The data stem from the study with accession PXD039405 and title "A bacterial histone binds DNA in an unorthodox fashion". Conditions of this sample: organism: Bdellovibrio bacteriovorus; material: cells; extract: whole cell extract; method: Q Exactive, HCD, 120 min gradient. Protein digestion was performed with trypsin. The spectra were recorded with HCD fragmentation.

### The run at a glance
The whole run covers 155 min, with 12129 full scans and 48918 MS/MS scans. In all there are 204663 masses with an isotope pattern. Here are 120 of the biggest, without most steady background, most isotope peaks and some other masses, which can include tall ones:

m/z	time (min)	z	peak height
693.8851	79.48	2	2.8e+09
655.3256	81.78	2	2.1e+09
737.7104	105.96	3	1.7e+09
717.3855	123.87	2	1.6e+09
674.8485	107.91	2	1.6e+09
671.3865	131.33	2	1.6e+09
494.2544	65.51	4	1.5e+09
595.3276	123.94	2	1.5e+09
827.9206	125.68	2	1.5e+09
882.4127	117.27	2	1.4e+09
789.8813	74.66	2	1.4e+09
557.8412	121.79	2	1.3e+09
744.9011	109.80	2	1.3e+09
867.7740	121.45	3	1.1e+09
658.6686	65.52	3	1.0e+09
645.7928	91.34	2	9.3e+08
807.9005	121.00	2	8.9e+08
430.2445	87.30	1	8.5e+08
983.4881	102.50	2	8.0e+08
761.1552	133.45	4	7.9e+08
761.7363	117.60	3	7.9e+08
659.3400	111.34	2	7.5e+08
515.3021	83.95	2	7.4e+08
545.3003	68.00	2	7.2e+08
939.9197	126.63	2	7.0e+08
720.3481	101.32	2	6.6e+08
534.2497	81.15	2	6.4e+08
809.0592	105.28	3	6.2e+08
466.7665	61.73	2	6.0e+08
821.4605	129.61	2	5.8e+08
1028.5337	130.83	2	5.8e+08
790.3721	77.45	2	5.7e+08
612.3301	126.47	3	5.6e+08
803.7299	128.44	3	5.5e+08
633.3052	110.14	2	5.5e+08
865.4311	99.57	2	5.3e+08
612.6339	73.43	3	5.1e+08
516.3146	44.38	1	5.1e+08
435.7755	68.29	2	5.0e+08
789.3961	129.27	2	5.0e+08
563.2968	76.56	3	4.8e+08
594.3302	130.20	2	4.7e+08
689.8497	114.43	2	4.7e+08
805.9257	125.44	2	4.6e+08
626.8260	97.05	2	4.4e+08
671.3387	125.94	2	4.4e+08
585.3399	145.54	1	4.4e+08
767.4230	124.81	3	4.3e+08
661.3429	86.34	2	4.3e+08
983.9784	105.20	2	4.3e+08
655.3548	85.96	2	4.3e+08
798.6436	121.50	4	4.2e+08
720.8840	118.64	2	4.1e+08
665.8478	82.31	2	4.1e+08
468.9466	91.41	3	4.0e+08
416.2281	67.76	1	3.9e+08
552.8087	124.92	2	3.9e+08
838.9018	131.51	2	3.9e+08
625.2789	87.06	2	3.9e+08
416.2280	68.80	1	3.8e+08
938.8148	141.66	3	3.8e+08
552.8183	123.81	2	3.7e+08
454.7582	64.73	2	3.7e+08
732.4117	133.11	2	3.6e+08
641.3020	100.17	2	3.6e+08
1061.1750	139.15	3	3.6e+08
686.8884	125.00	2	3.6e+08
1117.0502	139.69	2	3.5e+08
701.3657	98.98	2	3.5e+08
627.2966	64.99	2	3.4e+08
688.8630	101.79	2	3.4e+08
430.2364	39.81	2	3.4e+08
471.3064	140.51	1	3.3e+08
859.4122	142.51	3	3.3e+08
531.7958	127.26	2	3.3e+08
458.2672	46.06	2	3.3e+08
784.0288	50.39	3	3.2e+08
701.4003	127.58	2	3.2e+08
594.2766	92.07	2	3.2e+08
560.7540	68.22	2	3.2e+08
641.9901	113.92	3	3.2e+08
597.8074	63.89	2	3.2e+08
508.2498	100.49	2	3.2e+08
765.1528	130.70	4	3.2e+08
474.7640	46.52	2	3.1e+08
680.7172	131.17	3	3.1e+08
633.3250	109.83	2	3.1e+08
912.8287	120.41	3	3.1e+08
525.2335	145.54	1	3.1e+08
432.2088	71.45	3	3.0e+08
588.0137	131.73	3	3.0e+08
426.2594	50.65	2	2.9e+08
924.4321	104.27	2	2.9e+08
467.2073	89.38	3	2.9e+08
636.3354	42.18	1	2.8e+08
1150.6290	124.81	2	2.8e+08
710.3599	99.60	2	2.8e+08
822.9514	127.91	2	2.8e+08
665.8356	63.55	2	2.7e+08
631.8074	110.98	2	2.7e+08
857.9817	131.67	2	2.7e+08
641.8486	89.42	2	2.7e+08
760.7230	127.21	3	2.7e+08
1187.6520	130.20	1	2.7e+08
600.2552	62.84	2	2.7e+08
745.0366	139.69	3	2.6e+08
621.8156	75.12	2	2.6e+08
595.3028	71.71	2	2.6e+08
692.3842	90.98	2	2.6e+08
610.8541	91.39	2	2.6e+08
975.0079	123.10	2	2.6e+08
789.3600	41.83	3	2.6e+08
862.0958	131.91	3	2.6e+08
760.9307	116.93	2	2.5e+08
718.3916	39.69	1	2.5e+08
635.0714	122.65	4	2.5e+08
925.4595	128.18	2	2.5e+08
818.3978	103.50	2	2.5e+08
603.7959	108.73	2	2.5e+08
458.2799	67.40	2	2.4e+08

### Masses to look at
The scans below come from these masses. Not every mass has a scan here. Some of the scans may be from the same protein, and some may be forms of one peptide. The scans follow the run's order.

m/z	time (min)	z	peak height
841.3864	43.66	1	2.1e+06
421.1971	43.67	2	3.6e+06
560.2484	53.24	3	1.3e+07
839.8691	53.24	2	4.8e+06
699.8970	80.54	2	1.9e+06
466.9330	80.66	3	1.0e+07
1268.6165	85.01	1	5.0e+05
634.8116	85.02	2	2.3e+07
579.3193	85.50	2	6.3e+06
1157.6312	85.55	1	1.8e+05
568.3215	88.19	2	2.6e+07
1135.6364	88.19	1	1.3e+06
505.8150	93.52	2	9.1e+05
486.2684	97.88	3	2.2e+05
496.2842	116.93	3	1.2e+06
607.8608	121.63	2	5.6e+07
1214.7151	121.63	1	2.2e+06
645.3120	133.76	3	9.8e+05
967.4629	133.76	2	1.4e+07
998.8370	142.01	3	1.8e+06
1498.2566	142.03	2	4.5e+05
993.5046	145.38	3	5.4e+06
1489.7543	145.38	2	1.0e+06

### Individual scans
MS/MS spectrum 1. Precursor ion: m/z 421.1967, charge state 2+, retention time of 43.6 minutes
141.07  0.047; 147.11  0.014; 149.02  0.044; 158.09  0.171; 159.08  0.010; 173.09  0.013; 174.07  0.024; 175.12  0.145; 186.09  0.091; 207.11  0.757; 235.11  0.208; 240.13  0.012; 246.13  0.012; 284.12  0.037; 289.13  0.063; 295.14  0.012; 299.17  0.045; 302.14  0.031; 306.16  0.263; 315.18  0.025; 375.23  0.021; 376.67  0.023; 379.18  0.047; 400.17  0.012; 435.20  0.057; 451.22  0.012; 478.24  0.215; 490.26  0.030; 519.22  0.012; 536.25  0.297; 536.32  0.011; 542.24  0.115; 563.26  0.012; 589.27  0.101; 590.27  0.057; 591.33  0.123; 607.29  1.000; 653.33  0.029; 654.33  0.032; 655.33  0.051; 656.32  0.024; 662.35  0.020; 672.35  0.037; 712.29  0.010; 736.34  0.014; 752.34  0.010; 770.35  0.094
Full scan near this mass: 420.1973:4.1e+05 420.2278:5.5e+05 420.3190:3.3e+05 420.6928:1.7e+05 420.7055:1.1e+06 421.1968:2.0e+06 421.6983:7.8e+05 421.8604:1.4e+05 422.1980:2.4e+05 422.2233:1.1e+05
Proposed sequence: AYATEMR (prob. 0.99)
Protein: Methyl-accepting chemotaxis protein (mcp, Q6MNZ1)
Interpreted peaks:
y1: 175.12
y2: 306.16
y3: 435.20
y4: 536.25
y5: 607.29
y6: 770.35
b2: 235.11
y1-NH3: 158.09
y2-NH3: 289.13
y4-NH3: 519.22
y5-H2O: 589.27
y5-H2O++: 295.14
y6-H2O: 752.34
y6-H2O++: 376.67
a2: 207.11
AT internal: 173.09
ATE-H2O internal: 284.12
ATE internal: 302.14

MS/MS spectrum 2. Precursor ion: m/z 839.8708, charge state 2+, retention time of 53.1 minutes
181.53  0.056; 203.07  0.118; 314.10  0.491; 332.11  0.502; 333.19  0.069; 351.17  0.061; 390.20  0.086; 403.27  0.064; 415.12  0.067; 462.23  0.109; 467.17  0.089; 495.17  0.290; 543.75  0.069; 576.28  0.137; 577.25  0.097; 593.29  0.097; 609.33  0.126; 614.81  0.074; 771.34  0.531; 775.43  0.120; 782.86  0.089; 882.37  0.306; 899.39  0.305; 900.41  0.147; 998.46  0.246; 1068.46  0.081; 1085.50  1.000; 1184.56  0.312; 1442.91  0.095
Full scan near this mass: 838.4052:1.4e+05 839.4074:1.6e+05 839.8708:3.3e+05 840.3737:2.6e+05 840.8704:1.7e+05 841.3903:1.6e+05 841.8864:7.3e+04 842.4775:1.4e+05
Proposed sequence: DSEYVSVQGHDETGR (prob. 0.99)
Protein: Methyl-accepting chemotaxis protein (mcp, Q6MNZ1)
Interpreted peaks:
y3: 333.19
y4: 462.23
y5: 577.25
y7: 771.34
y8: 899.39
y9: 998.46
y10: 1085.50
y11: 1184.56
b2: 203.07
b3: 332.11
b4: 495.17
y8-NH3: 882.37
y10-NH3: 1068.46
b3-H2O: 314.10
a4: 467.17

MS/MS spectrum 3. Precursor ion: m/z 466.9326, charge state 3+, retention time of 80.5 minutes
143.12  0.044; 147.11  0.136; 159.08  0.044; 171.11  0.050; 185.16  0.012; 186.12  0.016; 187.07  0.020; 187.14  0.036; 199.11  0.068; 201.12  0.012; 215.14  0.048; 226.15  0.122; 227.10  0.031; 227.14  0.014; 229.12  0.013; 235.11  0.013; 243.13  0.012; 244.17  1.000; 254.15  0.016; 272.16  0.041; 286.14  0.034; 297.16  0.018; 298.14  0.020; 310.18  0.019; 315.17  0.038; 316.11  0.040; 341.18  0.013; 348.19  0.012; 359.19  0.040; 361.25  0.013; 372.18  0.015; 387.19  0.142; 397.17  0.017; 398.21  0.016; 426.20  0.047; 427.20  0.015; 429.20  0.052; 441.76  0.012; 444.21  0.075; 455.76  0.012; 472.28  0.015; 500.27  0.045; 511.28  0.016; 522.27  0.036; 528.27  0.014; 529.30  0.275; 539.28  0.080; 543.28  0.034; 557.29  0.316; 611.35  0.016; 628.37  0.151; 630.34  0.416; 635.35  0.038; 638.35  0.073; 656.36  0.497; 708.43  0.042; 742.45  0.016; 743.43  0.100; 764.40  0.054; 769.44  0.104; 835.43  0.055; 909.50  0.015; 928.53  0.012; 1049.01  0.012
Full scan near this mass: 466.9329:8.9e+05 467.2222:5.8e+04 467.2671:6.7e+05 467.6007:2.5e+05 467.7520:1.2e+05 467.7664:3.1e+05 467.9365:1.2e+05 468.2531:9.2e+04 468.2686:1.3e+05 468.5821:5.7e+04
Proposed sequence: KGEELVITGIDPK (prob. 0.99)
Protein: Methyl-accepting chemotaxis protein (mcp, Q6MNZ1)
Interpreted peaks:
y1: 147.11
y2: 244.17
y3: 359.19
y4: 472.28
y5: 529.30
y6: 630.34
y7: 743.43
b2: 186.12
b3: 315.17
b4: 444.21
b5: 557.29
b6: 656.36
b7: 769.44
y2-H2O: 226.15
y2-NH3: 227.14
y3-H2O: 341.18
y5-H2O: 511.28
b3-H2O: 297.16
b3-NH3: 298.14
b4-H2O: 426.20
b5-H2O: 539.28
b6-H2O: 638.35
b9-H2O: 909.50
a6: 628.37
GI-CO internal: 143.12
TG internal: 159.08
GI internal: 171.11
GE internal: 187.07
IT-CO internal: 187.14
ID-CO internal: 201.12
IT internal: 215.14
ID internal: 229.12
EL internal: 243.13
ITG-H2O internal: 254.15
ITG internal: 272.16
GID internal: 286.14
GEE internal: 316.11
EEL internal: 372.18
TGID internal: 387.19
GEEL internal: 429.20

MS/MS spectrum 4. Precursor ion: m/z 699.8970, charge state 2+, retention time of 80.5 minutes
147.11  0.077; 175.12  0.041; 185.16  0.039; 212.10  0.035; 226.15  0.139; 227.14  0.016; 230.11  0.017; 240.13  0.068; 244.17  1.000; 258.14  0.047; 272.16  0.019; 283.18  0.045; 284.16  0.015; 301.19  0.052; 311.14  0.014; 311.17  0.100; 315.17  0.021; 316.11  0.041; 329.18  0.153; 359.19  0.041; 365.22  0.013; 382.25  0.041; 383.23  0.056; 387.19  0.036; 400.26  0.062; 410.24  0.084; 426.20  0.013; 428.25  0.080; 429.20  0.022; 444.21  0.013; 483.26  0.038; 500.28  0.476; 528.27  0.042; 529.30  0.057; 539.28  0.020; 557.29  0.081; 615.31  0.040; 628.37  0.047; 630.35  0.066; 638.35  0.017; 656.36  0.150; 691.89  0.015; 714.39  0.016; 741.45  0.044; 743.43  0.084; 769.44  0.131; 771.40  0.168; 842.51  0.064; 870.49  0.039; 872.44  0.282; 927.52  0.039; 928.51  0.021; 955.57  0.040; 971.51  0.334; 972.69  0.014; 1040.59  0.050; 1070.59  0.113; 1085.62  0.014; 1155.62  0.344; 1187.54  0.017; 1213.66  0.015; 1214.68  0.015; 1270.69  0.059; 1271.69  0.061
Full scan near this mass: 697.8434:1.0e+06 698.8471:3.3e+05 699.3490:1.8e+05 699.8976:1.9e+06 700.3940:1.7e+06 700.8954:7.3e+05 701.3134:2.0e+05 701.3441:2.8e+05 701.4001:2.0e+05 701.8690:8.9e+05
Same neutral mass as scan 3, in a different charge state and at about the same time. Recurring here: that scan's b6, b7, y1, y2, y3, y5, y6 and y7.
Proposed sequence: KGEELVITGIDPK (prob. 0.99)
Protein: Methyl-accepting chemotaxis protein (mcp, Q6MNZ1)
Interpreted peaks:
y1: 147.11
y2: 244.17
y3: 359.19
y5: 529.30
y6: 630.35
y7: 743.43
y8: 842.51
y9: 955.57
y11: 1213.66
y12: 1270.69
b3: 315.17
b4: 444.21
b5: 557.29
b6: 656.36
b7: 769.44
b8: 870.49
b9: 927.52
b10: 1040.59
b11: 1155.62
y2-H2O: 226.15
y2-NH3: 227.14
b4-H2O: 426.20
b5-H2O: 539.28
b6-H2O: 638.35
a7: 741.45
ITG internal: 272.16
GEE internal: 316.11
TGID internal: 387.19
GEEL internal: 429.20
y12 iso1: 1271.69
Further peaks fit a co-eluting peptide: VGTAVVTGVDPVER [z=2] - y1 175.12, b3 258.14, b4 329.18, b5 428.25, y4 500.28, y5 615.31, b7 628.37, y7 771.40, y8 872.44, y9 971.51, y10 1070.59

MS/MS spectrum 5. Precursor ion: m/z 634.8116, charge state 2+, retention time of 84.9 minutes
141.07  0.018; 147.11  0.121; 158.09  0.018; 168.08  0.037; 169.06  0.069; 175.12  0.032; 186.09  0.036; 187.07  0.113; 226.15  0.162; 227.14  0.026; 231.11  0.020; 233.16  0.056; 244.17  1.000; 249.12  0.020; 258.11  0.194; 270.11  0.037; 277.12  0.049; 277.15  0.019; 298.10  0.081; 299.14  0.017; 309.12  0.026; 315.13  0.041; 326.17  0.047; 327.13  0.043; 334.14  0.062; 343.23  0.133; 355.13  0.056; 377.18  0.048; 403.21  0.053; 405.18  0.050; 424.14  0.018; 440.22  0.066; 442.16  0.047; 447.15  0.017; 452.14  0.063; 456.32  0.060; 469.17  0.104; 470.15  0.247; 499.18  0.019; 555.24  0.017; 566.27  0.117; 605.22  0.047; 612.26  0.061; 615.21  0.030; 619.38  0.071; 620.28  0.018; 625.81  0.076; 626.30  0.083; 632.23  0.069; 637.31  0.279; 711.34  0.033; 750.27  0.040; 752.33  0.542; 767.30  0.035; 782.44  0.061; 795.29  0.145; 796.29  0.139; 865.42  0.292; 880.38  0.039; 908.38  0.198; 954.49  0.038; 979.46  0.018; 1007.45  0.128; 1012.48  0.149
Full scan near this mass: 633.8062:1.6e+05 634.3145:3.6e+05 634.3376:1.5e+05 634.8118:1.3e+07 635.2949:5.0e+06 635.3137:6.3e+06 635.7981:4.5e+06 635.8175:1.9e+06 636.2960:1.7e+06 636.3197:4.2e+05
Proposed sequence: QGEGDYYLVPK (prob. 0.99)
Protein: Methyl-accepting chemotaxis protein (mcp, Q6MNZ1)
Interpreted peaks:
y1: 147.11
y2: 244.17
y3: 343.23
y4: 456.32
y5: 619.38
y6: 782.44
y8: 954.49
b2: 186.09
b3: 315.13
y2-H2O: 226.15
y2-NH3: 227.14
b2-H2O: 168.08
b2-NH3: 169.06
b3-NH3: 298.10
b4-NH3: 355.13
b5-H2O: 469.17
b5-NH3: 470.15
b6-H2O: 632.23
b7-H2O: 795.29
b8-H2O: 908.38
b9-H2O: 1007.45
a2: 158.09
precursor-H2O++: 625.81
precursor-NH3++: 626.30
GE internal: 187.07
YL internal: 277.15
YY-CO internal: 299.14
YY internal: 327.13
YYL internal: 440.22
DYY internal: 442.16
GDYY internal: 499.18
DYYL internal: 555.24

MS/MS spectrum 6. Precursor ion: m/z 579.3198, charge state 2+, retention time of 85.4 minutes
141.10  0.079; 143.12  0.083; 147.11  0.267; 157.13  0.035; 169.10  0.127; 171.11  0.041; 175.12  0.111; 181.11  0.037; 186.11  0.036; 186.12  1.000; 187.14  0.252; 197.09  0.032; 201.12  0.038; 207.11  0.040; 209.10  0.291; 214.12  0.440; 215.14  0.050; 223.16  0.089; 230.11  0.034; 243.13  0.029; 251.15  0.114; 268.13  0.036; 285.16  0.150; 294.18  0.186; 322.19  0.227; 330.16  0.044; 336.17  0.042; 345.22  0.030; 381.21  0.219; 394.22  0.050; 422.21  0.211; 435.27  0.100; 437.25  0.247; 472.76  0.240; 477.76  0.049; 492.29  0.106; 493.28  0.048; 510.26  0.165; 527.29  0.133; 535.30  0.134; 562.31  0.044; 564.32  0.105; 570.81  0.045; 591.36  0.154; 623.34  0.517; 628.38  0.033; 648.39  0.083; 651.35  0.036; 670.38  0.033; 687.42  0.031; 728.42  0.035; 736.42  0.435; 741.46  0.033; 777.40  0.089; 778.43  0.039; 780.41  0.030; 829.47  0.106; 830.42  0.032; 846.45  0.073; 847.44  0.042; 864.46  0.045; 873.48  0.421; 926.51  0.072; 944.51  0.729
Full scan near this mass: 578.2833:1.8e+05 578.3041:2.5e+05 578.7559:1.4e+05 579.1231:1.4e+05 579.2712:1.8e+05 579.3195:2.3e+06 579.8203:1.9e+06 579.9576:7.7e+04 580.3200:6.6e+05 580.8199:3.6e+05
Proposed sequence: NVAHILESFK (prob. 0.99)
Protein: Methyl-accepting chemotaxis protein (mcp, Q6MNZ1)
Interpreted peaks:
y1: 147.11
y2: 294.18
y3: 381.21
y4: 510.26
y5: 623.34
y6: 736.42
y7: 873.48
y7++: 437.25
y8: 944.51
y8++: 472.76
b2: 214.12
b3: 285.16
b4: 422.21
b5: 535.30
b6: 648.39
b8: 864.46
y8-H2O: 926.51
b2-NH3: 197.09
b3-NH3: 268.13
b8-H2O: 846.45
a2: 186.12
a4: 394.22
VA-CO internal: 143.12
VA internal: 171.11
AH-CO internal: 181.11
AH internal: 209.10
HI-CO internal: 223.16
LE internal: 243.13
HI internal: 251.15
AHI internal: 322.19
AHIL internal: 435.27
HILE internal: 493.28
Further peaks fit a co-eluting peptide: TIDTHVFGLR [z=2] - y1 175.12, b2 215.14, b3 330.16, y3 345.22, y4 492.29, y5 591.36, y6 728.42, y7 829.47

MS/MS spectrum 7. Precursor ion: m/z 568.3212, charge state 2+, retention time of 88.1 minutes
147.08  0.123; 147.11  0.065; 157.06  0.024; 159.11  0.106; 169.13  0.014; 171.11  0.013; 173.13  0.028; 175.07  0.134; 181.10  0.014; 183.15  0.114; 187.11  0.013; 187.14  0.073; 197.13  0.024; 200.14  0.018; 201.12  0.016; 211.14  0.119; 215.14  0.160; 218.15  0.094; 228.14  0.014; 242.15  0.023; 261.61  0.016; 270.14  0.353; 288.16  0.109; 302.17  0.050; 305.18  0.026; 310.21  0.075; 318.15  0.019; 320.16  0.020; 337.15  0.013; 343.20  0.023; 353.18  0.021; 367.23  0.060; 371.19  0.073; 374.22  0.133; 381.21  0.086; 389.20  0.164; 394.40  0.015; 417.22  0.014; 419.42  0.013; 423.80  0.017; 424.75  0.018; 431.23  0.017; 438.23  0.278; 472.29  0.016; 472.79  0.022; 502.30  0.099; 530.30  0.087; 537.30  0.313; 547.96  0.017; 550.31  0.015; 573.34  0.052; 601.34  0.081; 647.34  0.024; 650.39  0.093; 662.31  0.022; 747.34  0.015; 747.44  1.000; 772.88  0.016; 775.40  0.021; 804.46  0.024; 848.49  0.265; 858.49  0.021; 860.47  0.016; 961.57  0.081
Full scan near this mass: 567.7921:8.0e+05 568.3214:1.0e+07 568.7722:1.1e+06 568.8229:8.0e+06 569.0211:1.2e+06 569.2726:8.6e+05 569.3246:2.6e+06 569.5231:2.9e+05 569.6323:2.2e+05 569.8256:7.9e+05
Proposed sequence: SSLTPLVGYAK (prob. 0.99)
Protein: Methyl-accepting chemotaxis protein (mcp, Q6MNZ1)
Interpreted peaks:
y1: 147.11
y2: 218.15
y3: 381.21
y4: 438.23
y5: 537.30
y6: 650.39
y7: 747.44
y7++: 374.22
y8: 848.49
y8++: 424.75
y9: 961.57
b2: 175.07
b3: 288.16
b4: 389.20
y2-H2O: 200.14
y2-NH3: 201.12
y9-H2O++: 472.29
b2-H2O: 157.06
b3-H2O: 270.14
b4-H2O: 371.19
a2: 147.08
PL-CO internal: 183.15
LT-CO internal: 187.14
LT-H2O internal: 197.13
PL internal: 211.14
LT internal: 215.14
SLT internal: 302.17
PLV internal: 310.21
VGY internal: 320.16
PLVG internal: 367.23
PLVGY internal: 530.30
PLVGYA internal: 601.34

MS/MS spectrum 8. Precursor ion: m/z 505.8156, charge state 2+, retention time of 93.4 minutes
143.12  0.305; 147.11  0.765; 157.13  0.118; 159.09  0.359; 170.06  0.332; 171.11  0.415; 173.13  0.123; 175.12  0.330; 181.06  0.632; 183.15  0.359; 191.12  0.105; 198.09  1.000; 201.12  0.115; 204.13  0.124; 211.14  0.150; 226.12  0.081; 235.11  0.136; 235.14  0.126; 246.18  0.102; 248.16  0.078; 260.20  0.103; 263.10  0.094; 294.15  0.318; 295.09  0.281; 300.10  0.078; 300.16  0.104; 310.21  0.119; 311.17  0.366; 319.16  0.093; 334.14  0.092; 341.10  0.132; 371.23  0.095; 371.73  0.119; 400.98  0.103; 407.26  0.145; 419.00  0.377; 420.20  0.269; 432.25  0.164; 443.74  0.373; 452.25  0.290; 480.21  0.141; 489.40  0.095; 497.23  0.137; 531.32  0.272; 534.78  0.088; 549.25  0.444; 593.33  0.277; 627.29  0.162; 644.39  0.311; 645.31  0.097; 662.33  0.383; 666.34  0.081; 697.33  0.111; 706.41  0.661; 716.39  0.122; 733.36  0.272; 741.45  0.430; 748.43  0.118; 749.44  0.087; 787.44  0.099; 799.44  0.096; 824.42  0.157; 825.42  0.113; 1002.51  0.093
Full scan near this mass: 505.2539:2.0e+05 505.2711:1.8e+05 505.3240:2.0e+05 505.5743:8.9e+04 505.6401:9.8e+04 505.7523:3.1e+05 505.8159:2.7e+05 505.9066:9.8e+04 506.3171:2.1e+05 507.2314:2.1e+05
Proposed sequence: AVVPIVIDGK (prob. 0.99)
Protein: Methyl-accepting chemotaxis protein (mcp, Q6MNZ1)
Interpreted peaks:
y1: 147.11
y2: 204.13
y3: 319.16
y4: 432.25
y5: 531.32
y6: 644.39
y7: 741.45
y7++: 371.23
b2: 171.11
a2: 143.12
VPI internal: 310.21

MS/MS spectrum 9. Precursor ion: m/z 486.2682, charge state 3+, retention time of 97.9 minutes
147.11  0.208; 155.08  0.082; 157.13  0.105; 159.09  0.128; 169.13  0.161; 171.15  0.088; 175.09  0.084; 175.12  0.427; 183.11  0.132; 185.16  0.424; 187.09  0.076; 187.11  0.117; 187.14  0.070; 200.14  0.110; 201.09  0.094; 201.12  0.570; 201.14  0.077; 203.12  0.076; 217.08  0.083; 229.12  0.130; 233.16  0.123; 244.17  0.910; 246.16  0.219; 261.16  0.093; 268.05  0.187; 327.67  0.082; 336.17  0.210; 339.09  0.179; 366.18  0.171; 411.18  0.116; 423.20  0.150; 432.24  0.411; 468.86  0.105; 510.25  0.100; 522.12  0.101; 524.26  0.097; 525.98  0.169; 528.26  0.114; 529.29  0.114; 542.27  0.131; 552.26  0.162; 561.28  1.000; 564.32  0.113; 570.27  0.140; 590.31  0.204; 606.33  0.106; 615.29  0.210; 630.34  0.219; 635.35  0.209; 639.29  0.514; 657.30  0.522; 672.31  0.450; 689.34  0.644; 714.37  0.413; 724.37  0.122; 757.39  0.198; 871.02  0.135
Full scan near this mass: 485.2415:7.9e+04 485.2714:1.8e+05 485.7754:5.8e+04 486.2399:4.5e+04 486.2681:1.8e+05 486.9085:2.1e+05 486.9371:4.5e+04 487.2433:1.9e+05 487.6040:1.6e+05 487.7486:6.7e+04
Relative to scan 4, this peptide measures about 58.00 Da heavier. Recurring here: that scan's y1, y2, y5 and y6. Moved by the same mass: that scan's b5 to 615.29, b6 to 714.37.
Proposed sequence: K[Carboxymethyl]GEELVITGIDPK (prob. 0.70) or anything else (prob. 0.30)
Protein: Methyl-accepting chemotaxis protein (mcp, Q6MNZ1), if the peptide is right
Interpreted peaks:
y1: 147.11
y2: 244.17
y5: 529.29
y6: 630.34
b3++: 187.09
b5: 615.29
b6: 714.37

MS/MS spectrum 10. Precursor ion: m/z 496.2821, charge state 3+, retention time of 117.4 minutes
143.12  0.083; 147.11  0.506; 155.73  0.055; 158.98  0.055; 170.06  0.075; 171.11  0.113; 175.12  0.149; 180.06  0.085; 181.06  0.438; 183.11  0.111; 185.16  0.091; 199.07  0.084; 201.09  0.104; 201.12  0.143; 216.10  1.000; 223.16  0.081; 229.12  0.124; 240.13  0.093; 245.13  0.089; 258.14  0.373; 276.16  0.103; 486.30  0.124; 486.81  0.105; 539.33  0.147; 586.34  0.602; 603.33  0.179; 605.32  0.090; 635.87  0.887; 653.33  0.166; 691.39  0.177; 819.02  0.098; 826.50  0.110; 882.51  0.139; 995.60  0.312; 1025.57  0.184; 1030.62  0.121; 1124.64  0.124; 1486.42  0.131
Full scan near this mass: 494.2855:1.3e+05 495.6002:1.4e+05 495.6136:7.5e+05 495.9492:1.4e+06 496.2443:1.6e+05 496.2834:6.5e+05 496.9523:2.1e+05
Proposed sequence: SQVAEALREILEK with an M+1 precursor (prob. 0.90)
Protein: Methyl-accepting chemotaxis protein (mcp, Q6MNZ1)
Interpreted peaks:
y1: 147.11
y2: 276.16
y8++: 486.30
y10++: 586.34
y11++: 635.87
b2: 216.10
y2-H2O: 258.14
y12-NH3++: 691.39
b2-NH3: 199.07
VA-CO internal: 143.12
VA internal: 171.11
AE internal: 201.09

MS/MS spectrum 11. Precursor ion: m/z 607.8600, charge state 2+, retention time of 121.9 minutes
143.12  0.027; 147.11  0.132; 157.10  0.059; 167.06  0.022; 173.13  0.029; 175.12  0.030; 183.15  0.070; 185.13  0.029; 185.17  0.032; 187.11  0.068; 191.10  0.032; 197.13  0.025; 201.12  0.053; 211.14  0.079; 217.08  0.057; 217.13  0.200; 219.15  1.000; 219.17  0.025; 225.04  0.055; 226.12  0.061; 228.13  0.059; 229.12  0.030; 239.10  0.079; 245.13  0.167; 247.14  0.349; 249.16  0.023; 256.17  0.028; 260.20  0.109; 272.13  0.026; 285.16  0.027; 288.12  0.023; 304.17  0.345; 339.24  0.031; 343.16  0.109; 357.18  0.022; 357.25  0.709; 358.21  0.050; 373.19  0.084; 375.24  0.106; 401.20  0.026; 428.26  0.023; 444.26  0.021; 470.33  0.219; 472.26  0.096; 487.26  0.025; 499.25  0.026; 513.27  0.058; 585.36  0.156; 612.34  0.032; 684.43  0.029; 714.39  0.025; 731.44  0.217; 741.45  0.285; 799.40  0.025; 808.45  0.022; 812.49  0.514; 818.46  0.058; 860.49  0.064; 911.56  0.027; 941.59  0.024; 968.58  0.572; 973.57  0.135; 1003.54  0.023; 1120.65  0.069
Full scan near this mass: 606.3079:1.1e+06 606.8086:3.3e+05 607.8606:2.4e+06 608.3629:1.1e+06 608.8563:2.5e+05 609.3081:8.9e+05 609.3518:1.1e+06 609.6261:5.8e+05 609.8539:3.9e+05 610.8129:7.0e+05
Proposed sequence: FVGVAGVDLPLK (prob. 0.99)
Protein: Methyl-accepting chemotaxis protein (mcp, Q6MNZ1)
Interpreted peaks:
y1: 147.11
y2: 260.20
y3: 357.25
y4: 470.33
y5: 585.36
y6: 684.43
y7: 741.45
y8: 812.49
y9: 911.56
y10: 968.58
b2: 247.14
b3: 304.17
y3-H2O: 339.24
a2: 219.15
VG internal: 157.10
LP-CO internal: 183.15
DL-CO internal: 201.12
LP internal: 211.14
GVA internal: 228.13
DL internal: 229.12
VGV internal: 256.17
GVD internal: 272.13
GVAG internal: 285.16
AGVD internal: 343.16

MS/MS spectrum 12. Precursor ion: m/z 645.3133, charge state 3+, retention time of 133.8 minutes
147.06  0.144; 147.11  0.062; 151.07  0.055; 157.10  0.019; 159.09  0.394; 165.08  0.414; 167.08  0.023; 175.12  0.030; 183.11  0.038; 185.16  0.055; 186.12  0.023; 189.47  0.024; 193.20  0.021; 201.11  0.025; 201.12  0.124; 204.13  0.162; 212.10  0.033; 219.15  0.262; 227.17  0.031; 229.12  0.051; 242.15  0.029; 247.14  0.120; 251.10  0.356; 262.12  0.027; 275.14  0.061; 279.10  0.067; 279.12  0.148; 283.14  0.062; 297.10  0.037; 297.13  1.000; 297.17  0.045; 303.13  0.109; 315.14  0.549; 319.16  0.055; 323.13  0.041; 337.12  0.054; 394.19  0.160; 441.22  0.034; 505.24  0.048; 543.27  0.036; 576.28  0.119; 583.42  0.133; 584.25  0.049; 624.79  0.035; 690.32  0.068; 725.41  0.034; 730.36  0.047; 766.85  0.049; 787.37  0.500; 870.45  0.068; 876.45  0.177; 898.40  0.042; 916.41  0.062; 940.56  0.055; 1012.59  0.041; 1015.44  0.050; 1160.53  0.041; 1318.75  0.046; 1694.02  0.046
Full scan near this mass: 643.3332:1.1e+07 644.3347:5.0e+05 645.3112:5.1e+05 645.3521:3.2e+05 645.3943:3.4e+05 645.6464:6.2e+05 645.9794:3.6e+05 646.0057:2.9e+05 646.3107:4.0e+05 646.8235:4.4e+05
Proposed sequence: FVIGAWTGWEPNAWDGK (prob. 0.99)
Protein: Methyl-accepting chemotaxis protein (mcp, Q6MNZ1)
Interpreted peaks:
y1: 147.11
y2: 204.13
y3: 319.16
y4: 505.24
y5: 576.28
y6: 690.32
y7: 787.37
y7++: 394.19
y8: 916.41
b2: 247.14
y2-H2O: 186.12
y8-H2O: 898.40
a2: 219.15
IGA internal: 242.15
PNA internal: 283.14
GAW internal: 315.14
immonium W: 159.09

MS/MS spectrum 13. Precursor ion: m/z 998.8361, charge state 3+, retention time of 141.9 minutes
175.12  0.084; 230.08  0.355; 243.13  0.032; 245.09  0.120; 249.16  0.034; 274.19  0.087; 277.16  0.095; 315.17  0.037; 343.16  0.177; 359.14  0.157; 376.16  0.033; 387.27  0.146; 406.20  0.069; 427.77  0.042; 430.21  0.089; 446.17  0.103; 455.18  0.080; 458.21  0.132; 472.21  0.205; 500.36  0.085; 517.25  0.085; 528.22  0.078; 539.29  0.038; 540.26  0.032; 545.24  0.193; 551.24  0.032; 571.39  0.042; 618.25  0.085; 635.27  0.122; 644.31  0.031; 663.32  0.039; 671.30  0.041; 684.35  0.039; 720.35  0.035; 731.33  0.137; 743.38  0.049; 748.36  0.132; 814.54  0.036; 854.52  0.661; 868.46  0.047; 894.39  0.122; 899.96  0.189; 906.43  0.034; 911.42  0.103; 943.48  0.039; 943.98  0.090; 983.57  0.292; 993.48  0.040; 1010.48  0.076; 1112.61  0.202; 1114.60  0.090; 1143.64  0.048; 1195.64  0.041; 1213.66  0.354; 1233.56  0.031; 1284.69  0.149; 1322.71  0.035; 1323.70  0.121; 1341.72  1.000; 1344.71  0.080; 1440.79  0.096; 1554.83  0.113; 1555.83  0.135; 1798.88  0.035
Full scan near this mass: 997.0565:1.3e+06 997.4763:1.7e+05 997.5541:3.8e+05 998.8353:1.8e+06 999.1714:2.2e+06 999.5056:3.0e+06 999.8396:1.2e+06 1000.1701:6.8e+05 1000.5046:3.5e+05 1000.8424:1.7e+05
Proposed sequence: DNLEYLYVVSPM[Oxidation]NVGATEEPWALIVR (prob. 0.99)
Protein: Methyl-accepting chemotaxis protein (mcp, Q6MNZ1)
Interpreted peaks:
y1: 175.12
y2: 274.19
y3: 387.27
y4: 500.36
y5: 571.39
y7: 854.52
y7++: 427.77
y8: 983.57
y9: 1112.61
y10: 1213.66
y11: 1284.69
y12: 1341.72
y13: 1440.79
y14: 1554.83
y16++: 899.96
y17++: 943.48
b2: 230.08
b3: 343.16
b4: 472.21
b5: 635.27
b6: 748.36
b7: 911.42
b8: 1010.48
y10-H2O: 1195.64
y12-H2O: 1323.70
b4-NH3: 455.18
b5-NH3: 618.25
b6-NH3: 731.33
b7-NH3: 894.39
a3: 315.17
a6: 720.35
LE internal: 243.13
PM[Oxidation] internal: 245.09
YL-CO internal: 249.16
YL internal: 277.16
PM[Oxidation]N internal: 359.14
LEY internal: 406.20
SPM[Oxidation]N internal: 446.17
PM[Oxidation]NV internal: 458.21
YLYV internal: 539.29
y14 iso1: 1555.83

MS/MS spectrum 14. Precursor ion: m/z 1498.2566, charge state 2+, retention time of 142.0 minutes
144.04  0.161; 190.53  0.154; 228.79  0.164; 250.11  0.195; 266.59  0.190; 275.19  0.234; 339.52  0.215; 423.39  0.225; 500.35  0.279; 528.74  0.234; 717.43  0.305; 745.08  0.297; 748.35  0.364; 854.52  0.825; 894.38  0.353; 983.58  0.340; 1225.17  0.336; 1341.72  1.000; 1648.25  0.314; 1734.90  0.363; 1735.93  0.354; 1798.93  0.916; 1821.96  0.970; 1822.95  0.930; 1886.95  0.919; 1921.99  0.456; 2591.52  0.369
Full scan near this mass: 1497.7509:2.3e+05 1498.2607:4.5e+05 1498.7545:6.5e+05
Proposed sequence: DNLEYLYVVSPM[Oxidation]NVGATEEPWALIVR with an M+1 precursor (prob. 0.60) or anything else (prob. 0.40)
Protein: Methyl-accepting chemotaxis protein (mcp, Q6MNZ1), if the peptide is right
Interpreted peaks:
y4: 500.35
y7: 854.52
y8: 983.58
y12: 1341.72
y16: 1798.93
b6: 748.35
y17-CH4SO: 1821.96
b7-NH3: 894.38

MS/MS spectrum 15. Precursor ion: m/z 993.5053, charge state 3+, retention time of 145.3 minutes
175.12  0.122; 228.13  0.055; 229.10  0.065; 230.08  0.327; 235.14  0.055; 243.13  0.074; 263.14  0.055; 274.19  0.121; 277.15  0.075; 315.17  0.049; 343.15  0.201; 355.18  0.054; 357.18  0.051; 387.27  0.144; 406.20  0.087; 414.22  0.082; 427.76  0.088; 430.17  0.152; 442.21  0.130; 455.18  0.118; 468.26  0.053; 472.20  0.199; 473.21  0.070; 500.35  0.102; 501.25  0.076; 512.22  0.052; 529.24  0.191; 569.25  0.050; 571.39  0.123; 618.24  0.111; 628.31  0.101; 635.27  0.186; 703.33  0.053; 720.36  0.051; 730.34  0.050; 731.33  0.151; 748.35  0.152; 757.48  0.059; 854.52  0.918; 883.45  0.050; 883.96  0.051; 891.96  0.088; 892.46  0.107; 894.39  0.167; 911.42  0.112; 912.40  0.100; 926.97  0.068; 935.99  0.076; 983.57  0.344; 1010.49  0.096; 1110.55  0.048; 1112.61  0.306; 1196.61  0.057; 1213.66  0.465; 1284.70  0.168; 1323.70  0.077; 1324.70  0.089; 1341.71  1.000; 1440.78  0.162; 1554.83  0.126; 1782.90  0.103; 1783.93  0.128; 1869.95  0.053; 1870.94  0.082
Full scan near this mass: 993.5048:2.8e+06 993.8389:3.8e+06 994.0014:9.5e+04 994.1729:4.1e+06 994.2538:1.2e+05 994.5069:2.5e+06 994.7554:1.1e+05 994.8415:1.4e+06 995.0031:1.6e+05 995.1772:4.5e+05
Against scan 13, this peptide measures about 15.99 Da lighter. Recurring here: scan 13's y7++, y8, y9, y10, y11, y12, y13 and y14. Shifted by that mass, divided by the ion's charge: that scan's y16++ to 891.96.
Proposed sequence: DNLEYLYVVSPMNVGATEEPWALIVR (prob. 0.98)
Protein: Methyl-accepting chemotaxis protein (mcp, Q6MNZ1)
Interpreted peaks:
y1: 175.12
y2: 274.19
y3: 387.27
y4: 500.35
y5: 571.39
y6: 757.48
y7: 854.52
y7++: 427.76
y8: 983.57
y9: 1112.61
y10: 1213.66
y11: 1284.70
y12: 1341.71
y13: 1440.78
y14: 1554.83
y16: 1782.90
y16++: 891.96
y17: 1869.95
b2: 230.08
b4: 472.20
b5: 635.27
b6: 748.35
b7: 911.42
b8: 1010.49
y12-H2O: 1323.70
y12-NH3: 1324.70
y16-NH3++: 883.45
y17-NH3++: 926.97
b4-NH3: 455.18
b5-NH3: 618.24
b6-H2O: 730.34
b6-NH3: 731.33
b7-NH3: 894.39
a3: 315.17
a6: 720.36
NL internal: 228.13
PM internal: 229.10
YV-CO internal: 235.14
LE internal: 243.13
YV internal: 263.14
YL internal: 277.15
PWA internal: 355.18
NLE internal: 357.18
LEY internal: 406.20
SPMN internal: 430.17
PMNV internal: 442.21
PWAL internal: 468.26
y16++ iso1: 892.46
y17 iso1: 1870.94

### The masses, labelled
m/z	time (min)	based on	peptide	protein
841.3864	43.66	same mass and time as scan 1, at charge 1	AYATEMR	mcp
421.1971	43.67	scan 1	AYATEMR	mcp
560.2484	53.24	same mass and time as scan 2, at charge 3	DSEYVSVQGHDETGR	mcp
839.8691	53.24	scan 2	DSEYVSVQGHDETGR	mcp
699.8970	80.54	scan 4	KGEELVITGIDPK	mcp
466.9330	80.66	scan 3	KGEELVITGIDPK	mcp
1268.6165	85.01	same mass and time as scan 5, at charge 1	QGEGDYYLVPK	mcp
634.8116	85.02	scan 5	QGEGDYYLVPK	mcp
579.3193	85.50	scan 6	NVAHILESFK	mcp
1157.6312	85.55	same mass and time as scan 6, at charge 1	NVAHILESFK	mcp
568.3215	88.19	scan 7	SSLTPLVGYAK	mcp
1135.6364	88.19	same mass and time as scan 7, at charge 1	SSLTPLVGYAK	mcp
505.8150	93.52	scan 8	AVVPIVIDGK	mcp
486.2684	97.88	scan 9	K[Carboxymethyl]GEELVITGIDPK (uncertain)	mcp, if the peptide is right
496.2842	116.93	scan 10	SQVAEALREILEK with an M+1 precursor	mcp
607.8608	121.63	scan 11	FVGVAGVDLPLK	mcp
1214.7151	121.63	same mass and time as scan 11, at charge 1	FVGVAGVDLPLK	mcp
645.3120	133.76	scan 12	FVIGAWTGWEPNAWDGK	mcp
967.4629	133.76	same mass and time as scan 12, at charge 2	FVIGAWTGWEPNAWDGK	mcp
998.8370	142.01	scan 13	DNLEYLYVVSPM[Oxidation]NVGATEEPWALIVR	mcp
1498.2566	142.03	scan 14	DNLEYLYVVSPM[Oxidation]NVGATEEPWALIVR with an M+1 precursor (uncertain)	mcp, if the peptide is right
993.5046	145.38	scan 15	DNLEYLYVVSPMNVGATEEPWALIVR	mcp
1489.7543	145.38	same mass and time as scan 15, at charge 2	DNLEYLYVVSPMNVGATEEPWALIVR	mcp

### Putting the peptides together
- Scans 1, 2, 3, 4, 5, 6, 7, 8, 10, 11, 12, 13 and 15: 11 peptides of Methyl-accepting chemotaxis protein (mcp, Q6MNZ1). These scans cover residues 52-58, 70-79, 87-99, 102-133, 145-166, 191-212 and 266-304 of its 634 residues. Scans 9 and 14 may belong here too.